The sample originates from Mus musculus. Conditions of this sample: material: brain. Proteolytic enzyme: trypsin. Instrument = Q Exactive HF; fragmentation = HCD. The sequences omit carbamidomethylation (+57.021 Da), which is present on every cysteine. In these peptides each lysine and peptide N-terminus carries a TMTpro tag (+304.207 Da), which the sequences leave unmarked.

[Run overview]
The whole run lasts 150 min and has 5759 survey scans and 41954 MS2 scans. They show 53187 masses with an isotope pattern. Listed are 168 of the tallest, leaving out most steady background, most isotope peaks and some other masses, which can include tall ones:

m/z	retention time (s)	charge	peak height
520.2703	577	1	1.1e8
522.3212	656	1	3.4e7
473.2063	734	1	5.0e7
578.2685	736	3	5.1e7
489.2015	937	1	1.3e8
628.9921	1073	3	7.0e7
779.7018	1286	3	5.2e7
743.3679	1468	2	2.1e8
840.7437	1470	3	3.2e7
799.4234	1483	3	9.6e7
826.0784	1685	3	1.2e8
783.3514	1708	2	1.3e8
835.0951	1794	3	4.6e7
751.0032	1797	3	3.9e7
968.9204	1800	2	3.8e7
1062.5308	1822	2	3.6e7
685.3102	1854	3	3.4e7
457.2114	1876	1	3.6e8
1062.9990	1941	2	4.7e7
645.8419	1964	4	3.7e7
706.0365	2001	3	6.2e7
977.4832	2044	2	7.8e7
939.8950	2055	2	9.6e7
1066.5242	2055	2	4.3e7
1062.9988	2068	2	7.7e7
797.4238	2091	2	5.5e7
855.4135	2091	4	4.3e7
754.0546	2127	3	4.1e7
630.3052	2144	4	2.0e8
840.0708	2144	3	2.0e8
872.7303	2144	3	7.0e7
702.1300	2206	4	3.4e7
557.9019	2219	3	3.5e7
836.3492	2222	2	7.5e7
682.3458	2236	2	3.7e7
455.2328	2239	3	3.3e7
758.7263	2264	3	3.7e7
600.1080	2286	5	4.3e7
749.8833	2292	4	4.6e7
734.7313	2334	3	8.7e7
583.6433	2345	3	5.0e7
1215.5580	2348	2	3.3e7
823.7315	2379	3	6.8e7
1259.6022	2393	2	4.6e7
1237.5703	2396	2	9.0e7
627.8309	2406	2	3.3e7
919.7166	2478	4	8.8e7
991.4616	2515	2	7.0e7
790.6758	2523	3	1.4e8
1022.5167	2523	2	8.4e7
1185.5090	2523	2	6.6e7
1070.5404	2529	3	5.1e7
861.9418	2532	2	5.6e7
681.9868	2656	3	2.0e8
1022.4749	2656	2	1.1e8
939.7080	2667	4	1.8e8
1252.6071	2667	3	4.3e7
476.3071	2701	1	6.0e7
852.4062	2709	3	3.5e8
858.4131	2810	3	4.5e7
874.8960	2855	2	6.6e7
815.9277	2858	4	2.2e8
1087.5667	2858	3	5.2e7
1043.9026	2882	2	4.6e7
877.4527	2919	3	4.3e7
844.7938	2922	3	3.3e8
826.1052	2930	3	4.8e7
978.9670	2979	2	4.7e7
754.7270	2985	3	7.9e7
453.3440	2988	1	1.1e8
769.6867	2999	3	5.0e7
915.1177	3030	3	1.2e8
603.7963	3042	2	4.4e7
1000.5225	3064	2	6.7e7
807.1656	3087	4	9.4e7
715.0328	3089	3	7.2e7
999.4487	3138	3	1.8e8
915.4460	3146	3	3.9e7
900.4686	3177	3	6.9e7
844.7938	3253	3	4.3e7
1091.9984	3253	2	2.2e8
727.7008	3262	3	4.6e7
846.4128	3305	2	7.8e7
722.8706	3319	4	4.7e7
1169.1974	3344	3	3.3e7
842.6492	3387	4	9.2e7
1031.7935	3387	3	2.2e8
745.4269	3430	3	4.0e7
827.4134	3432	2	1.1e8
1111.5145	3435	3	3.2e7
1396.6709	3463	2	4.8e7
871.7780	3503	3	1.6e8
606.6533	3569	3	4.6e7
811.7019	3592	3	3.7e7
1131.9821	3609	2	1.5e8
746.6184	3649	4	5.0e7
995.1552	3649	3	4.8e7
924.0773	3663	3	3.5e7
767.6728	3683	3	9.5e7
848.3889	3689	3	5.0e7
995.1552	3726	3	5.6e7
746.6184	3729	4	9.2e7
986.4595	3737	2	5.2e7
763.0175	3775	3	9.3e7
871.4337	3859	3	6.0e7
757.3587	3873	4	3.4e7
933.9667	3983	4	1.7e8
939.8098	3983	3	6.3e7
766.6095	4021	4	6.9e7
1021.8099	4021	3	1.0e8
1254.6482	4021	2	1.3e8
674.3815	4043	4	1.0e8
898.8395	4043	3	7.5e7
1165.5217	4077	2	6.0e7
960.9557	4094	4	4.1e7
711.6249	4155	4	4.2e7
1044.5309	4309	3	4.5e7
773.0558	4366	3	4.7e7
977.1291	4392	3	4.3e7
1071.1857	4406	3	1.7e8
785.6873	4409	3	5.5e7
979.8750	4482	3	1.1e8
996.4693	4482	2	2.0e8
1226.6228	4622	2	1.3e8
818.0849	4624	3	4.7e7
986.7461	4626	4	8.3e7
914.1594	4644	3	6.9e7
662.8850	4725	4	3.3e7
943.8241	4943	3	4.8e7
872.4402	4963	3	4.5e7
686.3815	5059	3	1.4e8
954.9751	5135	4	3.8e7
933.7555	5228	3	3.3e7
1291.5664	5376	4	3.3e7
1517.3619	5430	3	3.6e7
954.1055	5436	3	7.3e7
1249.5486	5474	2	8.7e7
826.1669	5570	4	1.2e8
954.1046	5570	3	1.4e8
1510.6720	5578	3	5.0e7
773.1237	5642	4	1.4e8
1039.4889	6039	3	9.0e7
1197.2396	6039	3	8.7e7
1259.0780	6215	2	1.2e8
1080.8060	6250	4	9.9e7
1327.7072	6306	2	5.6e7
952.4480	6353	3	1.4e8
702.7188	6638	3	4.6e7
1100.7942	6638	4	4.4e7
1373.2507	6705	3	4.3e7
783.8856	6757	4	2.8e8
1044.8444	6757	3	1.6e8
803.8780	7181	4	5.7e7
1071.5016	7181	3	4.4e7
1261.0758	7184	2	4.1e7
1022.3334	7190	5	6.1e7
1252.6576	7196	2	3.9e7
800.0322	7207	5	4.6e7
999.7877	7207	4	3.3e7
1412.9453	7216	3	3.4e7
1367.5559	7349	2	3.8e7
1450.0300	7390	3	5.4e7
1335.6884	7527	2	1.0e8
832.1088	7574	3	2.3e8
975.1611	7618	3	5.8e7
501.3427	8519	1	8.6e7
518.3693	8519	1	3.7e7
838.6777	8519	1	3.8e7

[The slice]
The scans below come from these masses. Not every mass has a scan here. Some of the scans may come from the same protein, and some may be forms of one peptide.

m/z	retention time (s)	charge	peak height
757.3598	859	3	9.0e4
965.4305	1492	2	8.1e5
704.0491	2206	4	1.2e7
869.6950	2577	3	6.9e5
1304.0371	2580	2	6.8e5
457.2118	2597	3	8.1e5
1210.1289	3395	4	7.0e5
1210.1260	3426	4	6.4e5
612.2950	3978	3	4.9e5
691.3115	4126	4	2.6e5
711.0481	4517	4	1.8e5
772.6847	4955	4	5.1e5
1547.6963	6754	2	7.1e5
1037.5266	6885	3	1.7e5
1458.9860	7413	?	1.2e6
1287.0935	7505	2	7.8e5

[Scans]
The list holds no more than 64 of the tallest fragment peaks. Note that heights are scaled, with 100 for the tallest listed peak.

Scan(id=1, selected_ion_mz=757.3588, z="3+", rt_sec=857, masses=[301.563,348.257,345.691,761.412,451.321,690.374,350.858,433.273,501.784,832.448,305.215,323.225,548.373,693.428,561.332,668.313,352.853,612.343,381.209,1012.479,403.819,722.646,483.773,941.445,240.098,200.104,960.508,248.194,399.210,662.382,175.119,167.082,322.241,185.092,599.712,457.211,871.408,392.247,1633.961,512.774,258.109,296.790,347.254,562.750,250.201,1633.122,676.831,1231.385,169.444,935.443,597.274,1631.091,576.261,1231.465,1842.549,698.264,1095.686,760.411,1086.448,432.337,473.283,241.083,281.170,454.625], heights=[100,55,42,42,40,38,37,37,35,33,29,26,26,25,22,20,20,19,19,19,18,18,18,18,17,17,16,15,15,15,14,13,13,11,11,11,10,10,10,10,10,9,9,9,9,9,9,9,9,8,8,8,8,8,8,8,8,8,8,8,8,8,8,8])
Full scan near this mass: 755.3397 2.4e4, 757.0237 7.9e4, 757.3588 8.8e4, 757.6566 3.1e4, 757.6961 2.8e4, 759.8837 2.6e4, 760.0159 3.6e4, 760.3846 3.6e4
Fragment matches:
ion	m/z
y1	175.119
y3	399.210
b1	433.273
b2	561.332
b3	690.374
b4	761.412
b5	832.448
b6	960.508
y5-98	597.274
y6-98	668.313
y9-98	941.445
y10-98	1012.479
a3	662.382
whole tag	305.215
Hits:
#1 QQEAAQQAAATTAS[+79.9663]EHSR picked at isotope +1, probable, 95%
Source protein: Sodium channel protein type 1 subunit alpha (Scn1a, A2APX8)

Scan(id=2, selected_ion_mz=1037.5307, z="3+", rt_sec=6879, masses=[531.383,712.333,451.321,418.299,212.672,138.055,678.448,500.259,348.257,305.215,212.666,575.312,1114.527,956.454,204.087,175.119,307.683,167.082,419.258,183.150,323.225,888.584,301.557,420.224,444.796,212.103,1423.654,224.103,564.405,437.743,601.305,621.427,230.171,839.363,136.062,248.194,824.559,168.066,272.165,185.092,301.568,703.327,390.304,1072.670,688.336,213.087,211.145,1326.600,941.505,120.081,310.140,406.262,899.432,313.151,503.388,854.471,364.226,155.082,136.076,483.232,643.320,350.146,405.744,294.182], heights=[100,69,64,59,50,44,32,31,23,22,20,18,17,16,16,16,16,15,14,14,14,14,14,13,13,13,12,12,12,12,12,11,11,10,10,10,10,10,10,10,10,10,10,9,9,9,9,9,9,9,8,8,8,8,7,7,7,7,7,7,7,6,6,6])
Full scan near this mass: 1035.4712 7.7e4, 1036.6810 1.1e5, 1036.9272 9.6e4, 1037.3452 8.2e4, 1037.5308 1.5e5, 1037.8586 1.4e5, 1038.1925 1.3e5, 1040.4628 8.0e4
Fragment matches:
ion	m/z
y1	175.119
y4	500.259
y5	601.305
y6	688.336
y8	899.432
y9	956.454
y11	1114.527
y13	1326.600
y14	1423.654
y14^2	712.333
b1	418.299
b2	531.383
b5	824.559
y4-17	483.232
y14-18^2	703.327
a1	390.304
a2	503.388
int. PPV	294.182
int. PPD	310.140
int. TPN	313.151
whole tag	305.215
Hits:
#1 LIPPVGS[+79.9663]PGSSTPLPPDGTGPNSTPNNR, favoured, 80%
Source protein: B-cell CLL/lymphoma 9 protein (Bcl9, Q9D219), if the peptide is right

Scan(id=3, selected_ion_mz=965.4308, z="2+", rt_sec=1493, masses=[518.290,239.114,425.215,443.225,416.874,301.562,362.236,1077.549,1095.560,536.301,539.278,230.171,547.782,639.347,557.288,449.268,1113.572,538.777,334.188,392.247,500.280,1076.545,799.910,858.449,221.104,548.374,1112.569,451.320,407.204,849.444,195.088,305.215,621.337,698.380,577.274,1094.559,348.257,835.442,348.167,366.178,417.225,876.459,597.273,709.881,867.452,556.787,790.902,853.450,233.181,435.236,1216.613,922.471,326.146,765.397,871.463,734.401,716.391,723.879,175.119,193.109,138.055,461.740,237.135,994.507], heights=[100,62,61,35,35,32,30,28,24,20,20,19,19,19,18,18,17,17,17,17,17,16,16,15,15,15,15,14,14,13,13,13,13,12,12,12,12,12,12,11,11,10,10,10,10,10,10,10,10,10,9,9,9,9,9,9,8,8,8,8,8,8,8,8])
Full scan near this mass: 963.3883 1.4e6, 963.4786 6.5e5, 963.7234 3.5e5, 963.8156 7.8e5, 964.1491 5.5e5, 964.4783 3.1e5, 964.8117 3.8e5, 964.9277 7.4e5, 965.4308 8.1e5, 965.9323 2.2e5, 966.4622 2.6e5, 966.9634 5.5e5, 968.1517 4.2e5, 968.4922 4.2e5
Fragment matches:
ion	m/z
b1	362.236
b2	449.268
b3	536.301
b5	734.401
b6	871.463
y4-98	425.215
y6-98	621.337
b3-18	518.290
b5-18	716.391
b6-18	853.450
b9-98	1112.569
b9-98^2	556.787
int. THS	326.146
int. PVH	334.188
int. PVHT	435.236
whole tag	305.215
b9-98^2 isotope	557.288
b9-98 isotope	1113.572
Hits:
#1 GSSPTHSAT[+79.9663]PVHTS[+79.9663]V picked at isotope +1, outside chance, 35%
#2 GSSPTHSAT[+79.9663]PVHT[+79.9663]SV picked at isotope +1, outside chance, 25%
#3 GSSPTHS[+79.9663]ATPVHTS[+79.9663]V picked at isotope +1, outside chance, 15%
#4 GSSPTHS[+79.9663]ATPVHT[+79.9663]SV picked at isotope +1, outside chance, 10%
Source protein: Phosphatidylinositol-3-phosphate phosphatase MTMR1 (Mtmr1, Q9Z2C4)

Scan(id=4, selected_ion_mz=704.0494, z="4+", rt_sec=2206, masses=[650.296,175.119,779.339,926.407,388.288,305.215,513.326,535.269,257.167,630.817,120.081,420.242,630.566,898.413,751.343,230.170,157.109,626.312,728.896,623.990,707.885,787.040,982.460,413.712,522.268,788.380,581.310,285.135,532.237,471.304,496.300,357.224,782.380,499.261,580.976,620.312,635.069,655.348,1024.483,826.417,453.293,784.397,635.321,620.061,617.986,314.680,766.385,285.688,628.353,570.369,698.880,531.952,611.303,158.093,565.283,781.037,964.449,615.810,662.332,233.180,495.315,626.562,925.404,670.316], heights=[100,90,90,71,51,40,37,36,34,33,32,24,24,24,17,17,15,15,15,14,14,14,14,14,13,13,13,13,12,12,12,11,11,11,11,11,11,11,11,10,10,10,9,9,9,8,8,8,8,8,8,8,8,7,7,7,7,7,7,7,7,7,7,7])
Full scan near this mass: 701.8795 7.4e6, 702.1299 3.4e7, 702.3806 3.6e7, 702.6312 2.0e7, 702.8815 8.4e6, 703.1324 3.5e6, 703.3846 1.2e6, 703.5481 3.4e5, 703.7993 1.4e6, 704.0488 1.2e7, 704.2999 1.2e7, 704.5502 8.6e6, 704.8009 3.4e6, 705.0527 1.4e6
Fragment matches:
ion	m/z
y1	175.119
y4	611.303
b1	420.242
b2	535.269
b3	650.296
b4	779.339
b5	926.407
b6^2	532.237
b7^3	499.261
y1-18	157.109
y1-17	158.093
y4-98	513.326
y4-98^2	257.167
y5-98	628.353
y5-98^2	314.680
a4	751.343
a5	898.413
int. FH	285.135
int. HK	570.369
imm F	120.081
whole tag	305.215
Hits:
#1 DDDEFHKS[+79.9663]ES[+79.9663]EDS[+79.9663]IRR, probable, 95%
Source protein: Sodium channel protein type 1 subunit alpha (Scn1a, A2APX8)

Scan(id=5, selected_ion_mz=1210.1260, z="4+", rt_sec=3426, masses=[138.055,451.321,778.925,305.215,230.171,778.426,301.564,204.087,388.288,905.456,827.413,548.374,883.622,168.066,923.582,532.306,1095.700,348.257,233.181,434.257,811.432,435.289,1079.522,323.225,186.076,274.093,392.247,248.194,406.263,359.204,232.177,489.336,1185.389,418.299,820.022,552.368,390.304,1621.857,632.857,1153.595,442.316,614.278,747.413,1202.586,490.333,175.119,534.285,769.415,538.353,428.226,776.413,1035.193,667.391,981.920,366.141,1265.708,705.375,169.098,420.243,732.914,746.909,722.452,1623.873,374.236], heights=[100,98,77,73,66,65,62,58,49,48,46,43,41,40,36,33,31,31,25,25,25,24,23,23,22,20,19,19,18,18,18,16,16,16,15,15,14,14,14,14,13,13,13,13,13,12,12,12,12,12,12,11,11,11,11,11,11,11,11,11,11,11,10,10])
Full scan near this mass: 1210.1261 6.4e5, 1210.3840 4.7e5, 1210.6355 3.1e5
Fragment matches:
ion	m/z
y1	451.321
y2	883.622
y2^2	442.316
y4	1095.700
b1	434.257
b3	923.582
b6^2	632.857
b8^2	746.909
b9	1621.857
b9^2	811.432
y6-18^2	820.022
a1	406.263
whole tag	305.215
b8^2 isotope	747.413
Hits:
#1 EGKPEDEVEPEDEEKS[+79.9663]DEDEKPDKK picked at isotope +2, probable, 90%
Source protein: Transcription elongation factor A protein-like 3 (Tceal3, Q8R0A5)

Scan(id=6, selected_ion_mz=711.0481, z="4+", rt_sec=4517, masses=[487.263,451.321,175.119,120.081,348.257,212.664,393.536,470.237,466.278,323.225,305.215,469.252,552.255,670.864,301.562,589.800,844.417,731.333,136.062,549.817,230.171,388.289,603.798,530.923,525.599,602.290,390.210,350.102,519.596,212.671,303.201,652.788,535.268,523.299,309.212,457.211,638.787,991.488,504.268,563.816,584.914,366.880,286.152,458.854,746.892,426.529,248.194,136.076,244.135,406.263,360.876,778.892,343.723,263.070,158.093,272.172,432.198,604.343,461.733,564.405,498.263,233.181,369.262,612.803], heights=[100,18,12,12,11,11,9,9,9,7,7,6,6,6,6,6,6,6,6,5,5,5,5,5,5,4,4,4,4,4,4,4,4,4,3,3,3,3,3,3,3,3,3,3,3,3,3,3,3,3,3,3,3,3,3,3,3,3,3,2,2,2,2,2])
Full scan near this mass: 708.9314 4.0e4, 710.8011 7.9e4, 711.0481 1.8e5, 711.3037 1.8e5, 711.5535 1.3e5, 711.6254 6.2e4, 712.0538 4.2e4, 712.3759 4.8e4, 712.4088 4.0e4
Fragment matches:
ion	m/z
y1	175.119
y3	390.210
y4	487.263
y4^2	244.135
y5	602.290
y6	731.333
y7	844.417
y8	991.488
b2^2	309.212
y1-17	158.093
y2-17	286.152
y4-18	469.252
y4-17	470.237
b3-98^2	343.723
b7-98^2	612.803
b7-18^2	652.788
int. M[+15.9949]D	263.070
imm F	120.081
whole tag	305.215
Hits:
#1 RRS[+79.9663]S[+79.9663]SFHVS[+79.9663]M[+15.9949]DFLEDPSQR, outside chance, 30%
#2 RRS[+79.9663]S[+79.9663]S[+79.9663]FHVSM[+15.9949]DFLEDPSQR, outside chance, 30%
#3 RRS[+79.9663]SS[+79.9663]FHVS[+79.9663]M[+15.9949]DFLEDPSQR, outside chance, 30%
#4 RRSS[+79.9663]S[+79.9663]FHVS[+79.9663]M[+15.9949]DFLEDPSQR, outside chance, 10%
Source protein: Sodium channel protein type 1 subunit alpha (Scn1a, A2APX8)

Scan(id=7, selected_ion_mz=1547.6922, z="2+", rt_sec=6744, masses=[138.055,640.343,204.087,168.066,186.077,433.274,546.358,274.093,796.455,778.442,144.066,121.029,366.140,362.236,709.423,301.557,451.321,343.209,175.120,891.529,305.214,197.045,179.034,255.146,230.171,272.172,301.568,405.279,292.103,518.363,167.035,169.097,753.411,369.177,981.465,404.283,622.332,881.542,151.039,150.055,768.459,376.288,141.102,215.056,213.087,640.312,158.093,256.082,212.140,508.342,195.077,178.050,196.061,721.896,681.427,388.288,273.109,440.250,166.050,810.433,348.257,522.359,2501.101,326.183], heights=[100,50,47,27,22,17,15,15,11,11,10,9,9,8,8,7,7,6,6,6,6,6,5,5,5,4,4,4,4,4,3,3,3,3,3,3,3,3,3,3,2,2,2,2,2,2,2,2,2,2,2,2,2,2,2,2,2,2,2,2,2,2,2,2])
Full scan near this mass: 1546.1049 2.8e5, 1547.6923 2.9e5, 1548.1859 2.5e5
Fragment matches:
ion	m/z
y1	175.120
y2	272.172
y3	343.209
y6	640.343
y9	981.465
b1	362.236
b2	433.274
b3	546.358
b4	709.423
b5	796.455
y1-17	158.093
y2-17	255.146
y3-17	326.183
y6-18	622.332
b5-18	778.442
b6-18	891.529
a2	405.279
a3	518.363
a4	681.427
a5	768.459
int. PAEA	369.177
whole tag	305.214
Hits:
#1 GAIYSIPIS[+79.9663]EDGGGGSST[+79.9663]PEDPAEAPR, outside chance, 20%
#2 GAIYSIPISEDGGGGSS[+79.9663]T[+79.9663]PEDPAEAPR, outside chance, 15%
#3 GAIYSIPISEDGGGGS[+79.9663]ST[+79.9663]PEDPAEAPR, outside chance, 15%
#4 GAIYSIPIS[+79.9663]EDGGGGSS[+79.9663]TPEDPAEAPR, outside chance, 10%
Source protein: Brevican core protein (Bcan, Q61361), if the peptide is right

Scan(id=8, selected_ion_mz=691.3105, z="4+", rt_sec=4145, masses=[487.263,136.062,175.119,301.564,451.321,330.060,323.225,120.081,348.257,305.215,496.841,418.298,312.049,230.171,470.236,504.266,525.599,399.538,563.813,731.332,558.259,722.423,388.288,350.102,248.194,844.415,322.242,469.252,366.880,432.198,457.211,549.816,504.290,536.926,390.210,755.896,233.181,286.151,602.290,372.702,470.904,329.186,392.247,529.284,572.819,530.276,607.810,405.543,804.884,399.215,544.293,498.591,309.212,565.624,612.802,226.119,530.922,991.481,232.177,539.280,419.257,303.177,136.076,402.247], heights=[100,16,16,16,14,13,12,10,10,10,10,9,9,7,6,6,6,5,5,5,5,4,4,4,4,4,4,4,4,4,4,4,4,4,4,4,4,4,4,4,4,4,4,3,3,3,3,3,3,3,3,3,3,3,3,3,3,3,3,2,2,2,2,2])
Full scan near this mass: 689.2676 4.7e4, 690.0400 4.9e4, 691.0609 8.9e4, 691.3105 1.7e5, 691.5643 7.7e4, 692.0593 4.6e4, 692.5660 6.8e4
Fragment matches:
ion	m/z
y1	175.119
y2	303.177
y3	390.210
y4	487.263
y5	602.290
y6	731.332
y7	844.415
y8	991.481
b2^2	309.212
y2-17	286.151
y4-18	469.252
y4-17	470.236
b6-98^2	504.290
b7-98^2	572.819
b7-18^2	612.802
imm F	120.081
whole tag	305.215
Hits:
#1 RRS[+79.9663]SSFHVS[+79.9663]M[+15.9949]DFLEDPSQR picked at isotope +1, outside chance, 30%
#2 RRSS[+79.9663]SFHVS[+79.9663]M[+15.9949]DFLEDPSQR picked at isotope +1, outside chance, 30%
#3 RRSSS[+79.9663]FHVS[+79.9663]M[+15.9949]DFLEDPSQR picked at isotope +1, outside chance, 30%
Source protein: Sodium channel protein type 1 subunit alpha (Scn1a, A2APX8)

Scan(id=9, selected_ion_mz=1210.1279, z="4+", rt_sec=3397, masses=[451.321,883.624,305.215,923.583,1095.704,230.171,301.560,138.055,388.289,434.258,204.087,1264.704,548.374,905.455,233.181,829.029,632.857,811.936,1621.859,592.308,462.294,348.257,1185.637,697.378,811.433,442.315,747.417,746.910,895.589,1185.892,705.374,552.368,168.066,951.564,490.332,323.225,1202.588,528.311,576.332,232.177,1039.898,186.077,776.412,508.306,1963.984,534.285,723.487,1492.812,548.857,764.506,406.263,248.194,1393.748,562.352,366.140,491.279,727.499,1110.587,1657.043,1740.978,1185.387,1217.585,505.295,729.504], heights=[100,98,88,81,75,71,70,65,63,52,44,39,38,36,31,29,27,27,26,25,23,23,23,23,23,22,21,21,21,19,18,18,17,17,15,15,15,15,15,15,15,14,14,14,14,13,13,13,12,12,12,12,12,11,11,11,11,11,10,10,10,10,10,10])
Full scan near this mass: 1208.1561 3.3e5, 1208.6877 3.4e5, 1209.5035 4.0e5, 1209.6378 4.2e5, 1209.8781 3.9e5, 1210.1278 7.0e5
Fragment matches:
ion	m/z
y1	451.321
y2	883.624
y2^2	442.315
y4	1095.704
y5^2	764.506
y6	1657.043
y6^2	829.029
b1	434.258
b2	491.279
b3	923.583
b3^2	462.294
b6	1264.704
b6^2	632.857
b7	1393.748
b7^2	697.378
b8	1492.812
b8^2	746.910
b9	1621.859
b9^2	811.433
a1	406.263
a3	895.589
int. GK	490.332
int. EK	562.352
whole tag	305.215
b8^2 isotope	747.417
b9^2 isotope	811.936
Hits:
#1 EGKPEDEVEPEDEEKS[+79.9663]DEDEKPDKK picked at isotope +2, secure, 99%
Source protein: Transcription elongation factor A protein-like 3 (Tceal3, Q8R0A5)

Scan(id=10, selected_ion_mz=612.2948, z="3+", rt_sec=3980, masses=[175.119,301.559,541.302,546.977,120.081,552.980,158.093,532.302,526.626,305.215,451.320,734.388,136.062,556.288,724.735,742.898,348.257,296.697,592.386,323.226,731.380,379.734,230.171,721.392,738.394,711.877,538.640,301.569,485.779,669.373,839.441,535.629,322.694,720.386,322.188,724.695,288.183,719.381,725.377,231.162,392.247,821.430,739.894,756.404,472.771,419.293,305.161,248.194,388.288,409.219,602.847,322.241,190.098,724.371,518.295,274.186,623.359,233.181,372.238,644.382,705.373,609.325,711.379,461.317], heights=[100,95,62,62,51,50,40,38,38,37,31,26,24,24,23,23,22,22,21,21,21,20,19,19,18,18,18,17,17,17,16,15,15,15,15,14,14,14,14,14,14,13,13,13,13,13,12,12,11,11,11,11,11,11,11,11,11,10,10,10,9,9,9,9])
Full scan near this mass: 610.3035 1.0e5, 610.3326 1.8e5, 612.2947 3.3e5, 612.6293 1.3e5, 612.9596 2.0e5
Fragment matches:
ion	m/z
y1	175.119
y2	322.188
y3	409.219
y4	556.288
y5	669.373
y6	756.404
b1	461.317
b1^2	231.162
b2^2	288.183
y1-17	158.093
y2-17	305.161
y6-18	738.394
y7-98	839.441
b3-98	644.382
b3-98^2	322.694
imm F	120.081
whole tag	305.215
Hits:
#1 RNS[+79.9663]RT[+79.9663]SLFSFR, favoured, 70%
#2 RNS[+79.9663]RTS[+79.9663]LFSFR, outside chance, 30%
Source protein: Sodium channel protein type 1 subunit alpha (Scn1a, A2APX8)

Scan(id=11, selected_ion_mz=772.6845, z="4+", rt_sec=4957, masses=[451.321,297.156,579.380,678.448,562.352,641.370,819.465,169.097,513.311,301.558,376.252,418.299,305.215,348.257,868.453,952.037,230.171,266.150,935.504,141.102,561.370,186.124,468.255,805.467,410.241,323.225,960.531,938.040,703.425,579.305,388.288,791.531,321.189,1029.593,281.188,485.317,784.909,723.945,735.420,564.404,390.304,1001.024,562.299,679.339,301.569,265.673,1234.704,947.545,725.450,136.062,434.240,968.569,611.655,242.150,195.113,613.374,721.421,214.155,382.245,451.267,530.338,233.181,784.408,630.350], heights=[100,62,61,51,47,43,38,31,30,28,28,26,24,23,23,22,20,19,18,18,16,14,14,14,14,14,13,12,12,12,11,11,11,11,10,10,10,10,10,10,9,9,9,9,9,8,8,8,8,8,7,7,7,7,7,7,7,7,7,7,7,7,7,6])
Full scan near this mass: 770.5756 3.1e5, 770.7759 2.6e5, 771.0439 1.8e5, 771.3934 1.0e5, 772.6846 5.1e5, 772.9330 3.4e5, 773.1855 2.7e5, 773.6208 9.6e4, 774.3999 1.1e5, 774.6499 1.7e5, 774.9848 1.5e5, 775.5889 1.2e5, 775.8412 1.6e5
Fragment matches:
ion	m/z
y1	451.321
y2	579.380
y3	678.448
y4	791.531
b1	376.252
b2	513.311
b3	641.370
b3^2	321.189
b9^2	679.339
b11^2	784.408
b13^2	868.453
b13^3	579.305
b14^3	611.655
b16^2	1001.024
y2-18	561.370
y2-17	562.352
b6-98	935.504
b6-98^2	468.255
b9-98^2	630.350
b11-98^2	735.420
b13-98^2	819.465
b16-98^2	952.037
a1	348.257
a2	485.317
a3	613.374
int. PA-28	141.102
int. PA	169.097
int. PP	195.113
int. QL-28	214.155
int. QL	242.150
int. PAP	266.150
int. PAQ	297.156
int. PAQL	410.241
int. PAPPA	434.240
int. PPAPAQ	562.299
whole tag	305.215
b11^2 isotope	784.909
Hits:
#1 AHQPQS[+79.9663]PARPIPAPPAPAQLVQK, secure, 99%
Source protein: Necdin (Ndn, P25233)

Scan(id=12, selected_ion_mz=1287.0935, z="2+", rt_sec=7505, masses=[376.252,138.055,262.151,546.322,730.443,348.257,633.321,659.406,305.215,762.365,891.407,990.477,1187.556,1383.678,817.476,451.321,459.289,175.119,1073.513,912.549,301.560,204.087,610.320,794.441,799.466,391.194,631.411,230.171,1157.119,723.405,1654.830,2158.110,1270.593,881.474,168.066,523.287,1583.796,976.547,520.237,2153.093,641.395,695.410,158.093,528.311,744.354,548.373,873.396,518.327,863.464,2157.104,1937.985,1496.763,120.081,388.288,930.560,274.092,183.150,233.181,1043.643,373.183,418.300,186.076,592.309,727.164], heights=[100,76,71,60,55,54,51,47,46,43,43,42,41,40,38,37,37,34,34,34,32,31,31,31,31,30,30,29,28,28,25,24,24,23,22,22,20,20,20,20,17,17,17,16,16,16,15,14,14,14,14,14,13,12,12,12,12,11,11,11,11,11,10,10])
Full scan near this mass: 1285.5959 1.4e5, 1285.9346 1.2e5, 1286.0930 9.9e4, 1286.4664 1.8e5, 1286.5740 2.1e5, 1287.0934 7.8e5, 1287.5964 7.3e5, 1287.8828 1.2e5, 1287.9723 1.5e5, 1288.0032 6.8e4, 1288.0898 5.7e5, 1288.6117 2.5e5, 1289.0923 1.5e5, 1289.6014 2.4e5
Fragment matches:
ion	m/z
y1	175.119
y2	262.151
y3	391.194
y4	520.237
y5	633.321
y6	762.365
y7	891.407
y8	990.477
b1	376.252
b2	523.287
b3	610.320
b4	723.405
b5	794.441
b6	881.474
y1-17	158.093
y3-18	373.183
y6-18	744.354
y7-18	873.396
y9-98	1073.513
y10-98	1187.556
b2-64	459.289
b3-64	546.322
b3-18	592.309
b4-64	659.406
b5-64	730.443
b6-64	817.476
b6-18	863.464
b7-64	930.560
b7-18	976.547
b8-64	1043.643
a1	348.257
a4	695.410
whole tag	305.215
Hits:
#1 AM[+15.9949]SIASILT[+79.9663]NT[+79.9663]VEELEESR, favoured, 80%
#2 AM[+15.9949]SIAS[+79.9663]ILTNT[+79.9663]VEELEESR, outside chance, 15%
Source protein: Sodium channel protein type 1 subunit alpha (Scn1a, A2APX8)

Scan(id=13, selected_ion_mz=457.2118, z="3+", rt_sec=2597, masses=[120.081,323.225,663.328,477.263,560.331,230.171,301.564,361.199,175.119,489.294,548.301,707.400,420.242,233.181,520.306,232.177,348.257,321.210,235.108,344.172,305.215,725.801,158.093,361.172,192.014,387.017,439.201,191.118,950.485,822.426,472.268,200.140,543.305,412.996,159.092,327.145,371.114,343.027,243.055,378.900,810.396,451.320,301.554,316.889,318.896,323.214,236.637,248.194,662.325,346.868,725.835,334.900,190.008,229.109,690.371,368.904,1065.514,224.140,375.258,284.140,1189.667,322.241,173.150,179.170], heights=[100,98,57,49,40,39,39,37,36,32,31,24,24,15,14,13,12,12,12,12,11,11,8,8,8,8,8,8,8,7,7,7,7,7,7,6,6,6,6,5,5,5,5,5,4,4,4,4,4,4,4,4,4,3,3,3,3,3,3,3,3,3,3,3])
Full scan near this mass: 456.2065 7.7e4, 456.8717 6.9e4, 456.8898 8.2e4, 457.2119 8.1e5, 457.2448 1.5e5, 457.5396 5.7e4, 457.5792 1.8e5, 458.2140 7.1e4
Fragment matches: no assignments
Hits: unidentified

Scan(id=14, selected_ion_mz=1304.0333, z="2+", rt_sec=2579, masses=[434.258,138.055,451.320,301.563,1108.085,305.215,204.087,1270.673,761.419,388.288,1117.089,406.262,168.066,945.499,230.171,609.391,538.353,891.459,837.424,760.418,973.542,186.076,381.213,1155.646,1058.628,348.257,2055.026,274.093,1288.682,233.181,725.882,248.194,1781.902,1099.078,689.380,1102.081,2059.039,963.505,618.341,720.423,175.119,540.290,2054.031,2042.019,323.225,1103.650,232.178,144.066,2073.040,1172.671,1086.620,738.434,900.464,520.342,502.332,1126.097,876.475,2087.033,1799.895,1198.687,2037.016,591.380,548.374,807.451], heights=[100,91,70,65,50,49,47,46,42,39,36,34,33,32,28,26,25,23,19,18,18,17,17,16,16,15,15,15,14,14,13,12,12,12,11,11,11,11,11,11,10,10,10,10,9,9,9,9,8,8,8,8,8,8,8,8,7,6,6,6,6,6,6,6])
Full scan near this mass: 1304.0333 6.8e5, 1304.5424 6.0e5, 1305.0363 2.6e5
Fragment matches:
ion	m/z
y1	451.320
y2	538.353
y3	609.391
y4	738.434
b1	434.258
b3	618.341
b4	689.380
b5	760.418
b7	973.542
b8	1086.620
y2-18	520.342
y3-18	591.380
y4-18	720.423
y5-98	807.451
b9-98	1155.646
b10-98	1270.673
a1	406.262
a8	1058.628
int. PSAAGR	540.290
whole tag	305.215
Hits:
#1 EPSAAGRLS[+79.9663]DS[+79.9663]S[+79.9663]S[+79.9663]EASK, secure, 98%
Source protein: Sodium channel protein type 1 subunit alpha (Scn1a, A2APX8)

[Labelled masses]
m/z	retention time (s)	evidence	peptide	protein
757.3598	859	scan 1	QQEAAQQAAATTAS[+79.9663]EHSR picked at isotope +1	Scn1a
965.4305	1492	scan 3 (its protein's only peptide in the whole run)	GSSPTHSAT[+79.9663]PVHTS[+79.9663]V picked at isotope +1 (site uncertain)	Mtmr1 (rests on one peptide)
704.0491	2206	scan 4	DDDEFHKS[+79.9663]ES[+79.9663]EDS[+79.9663]IRR	Scn1a
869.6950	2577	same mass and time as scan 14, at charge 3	EPSAAGRLS[+79.9663]DS[+79.9663]S[+79.9663]S[+79.9663]EASK	Scn1a
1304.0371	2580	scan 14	EPSAAGRLS[+79.9663]DS[+79.9663]S[+79.9663]S[+79.9663]EASK	Scn1a
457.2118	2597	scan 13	unknown	-
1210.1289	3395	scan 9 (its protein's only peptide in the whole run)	EGKPEDEVEPEDEEKS[+79.9663]DEDEKPDKK picked at isotope +2	Tceal3 (rests on one peptide)
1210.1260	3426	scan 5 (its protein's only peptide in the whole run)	EGKPEDEVEPEDEEKS[+79.9663]DEDEKPDKK picked at isotope +2	Tceal3 (rests on one peptide)
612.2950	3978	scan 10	RNS[+79.9663]RT[+79.9663]SLFSFR (site uncertain)	Scn1a
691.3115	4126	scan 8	RRS[+79.9663]SSFHVS[+79.9663]M[+15.9949]DFLEDPSQR picked at isotope +1 (site uncertain)	Scn1a
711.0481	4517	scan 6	RRS[+79.9663]S[+79.9663]SFHVS[+79.9663]M[+15.9949]DFLEDPSQR (site uncertain)	Scn1a
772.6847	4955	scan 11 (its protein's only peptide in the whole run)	AHQPQS[+79.9663]PARPIPAPPAPAQLVQK	Ndn (rests on one peptide)
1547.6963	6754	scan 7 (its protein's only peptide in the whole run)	GAIYSIPIS[+79.9663]EDGGGGSST[+79.9663]PEDPAEAPR (only a guess)	Bcan, if the peptide is right (rests on one peptide)
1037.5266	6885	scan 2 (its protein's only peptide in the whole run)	LIPPVGS[+79.9663]PGSSTPLPPDGTGPNSTPNNR (uncertain)	Bcl9, if the peptide is right (rests on one peptide)
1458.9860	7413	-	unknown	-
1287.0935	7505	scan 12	AM[+15.9949]SIASILT[+79.9663]NT[+79.9663]VEELEESR (site uncertain)	Scn1a

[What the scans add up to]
- Scans 1, 4, 6, 8, 10, 12 and 14: 6 peptides of Sodium channel protein type 1 subunit alpha (Scn1a, A2APX8). These scans cover residues 454-488, 516-531, 568-578, 692-710 and 713-731 of its 2009 residues.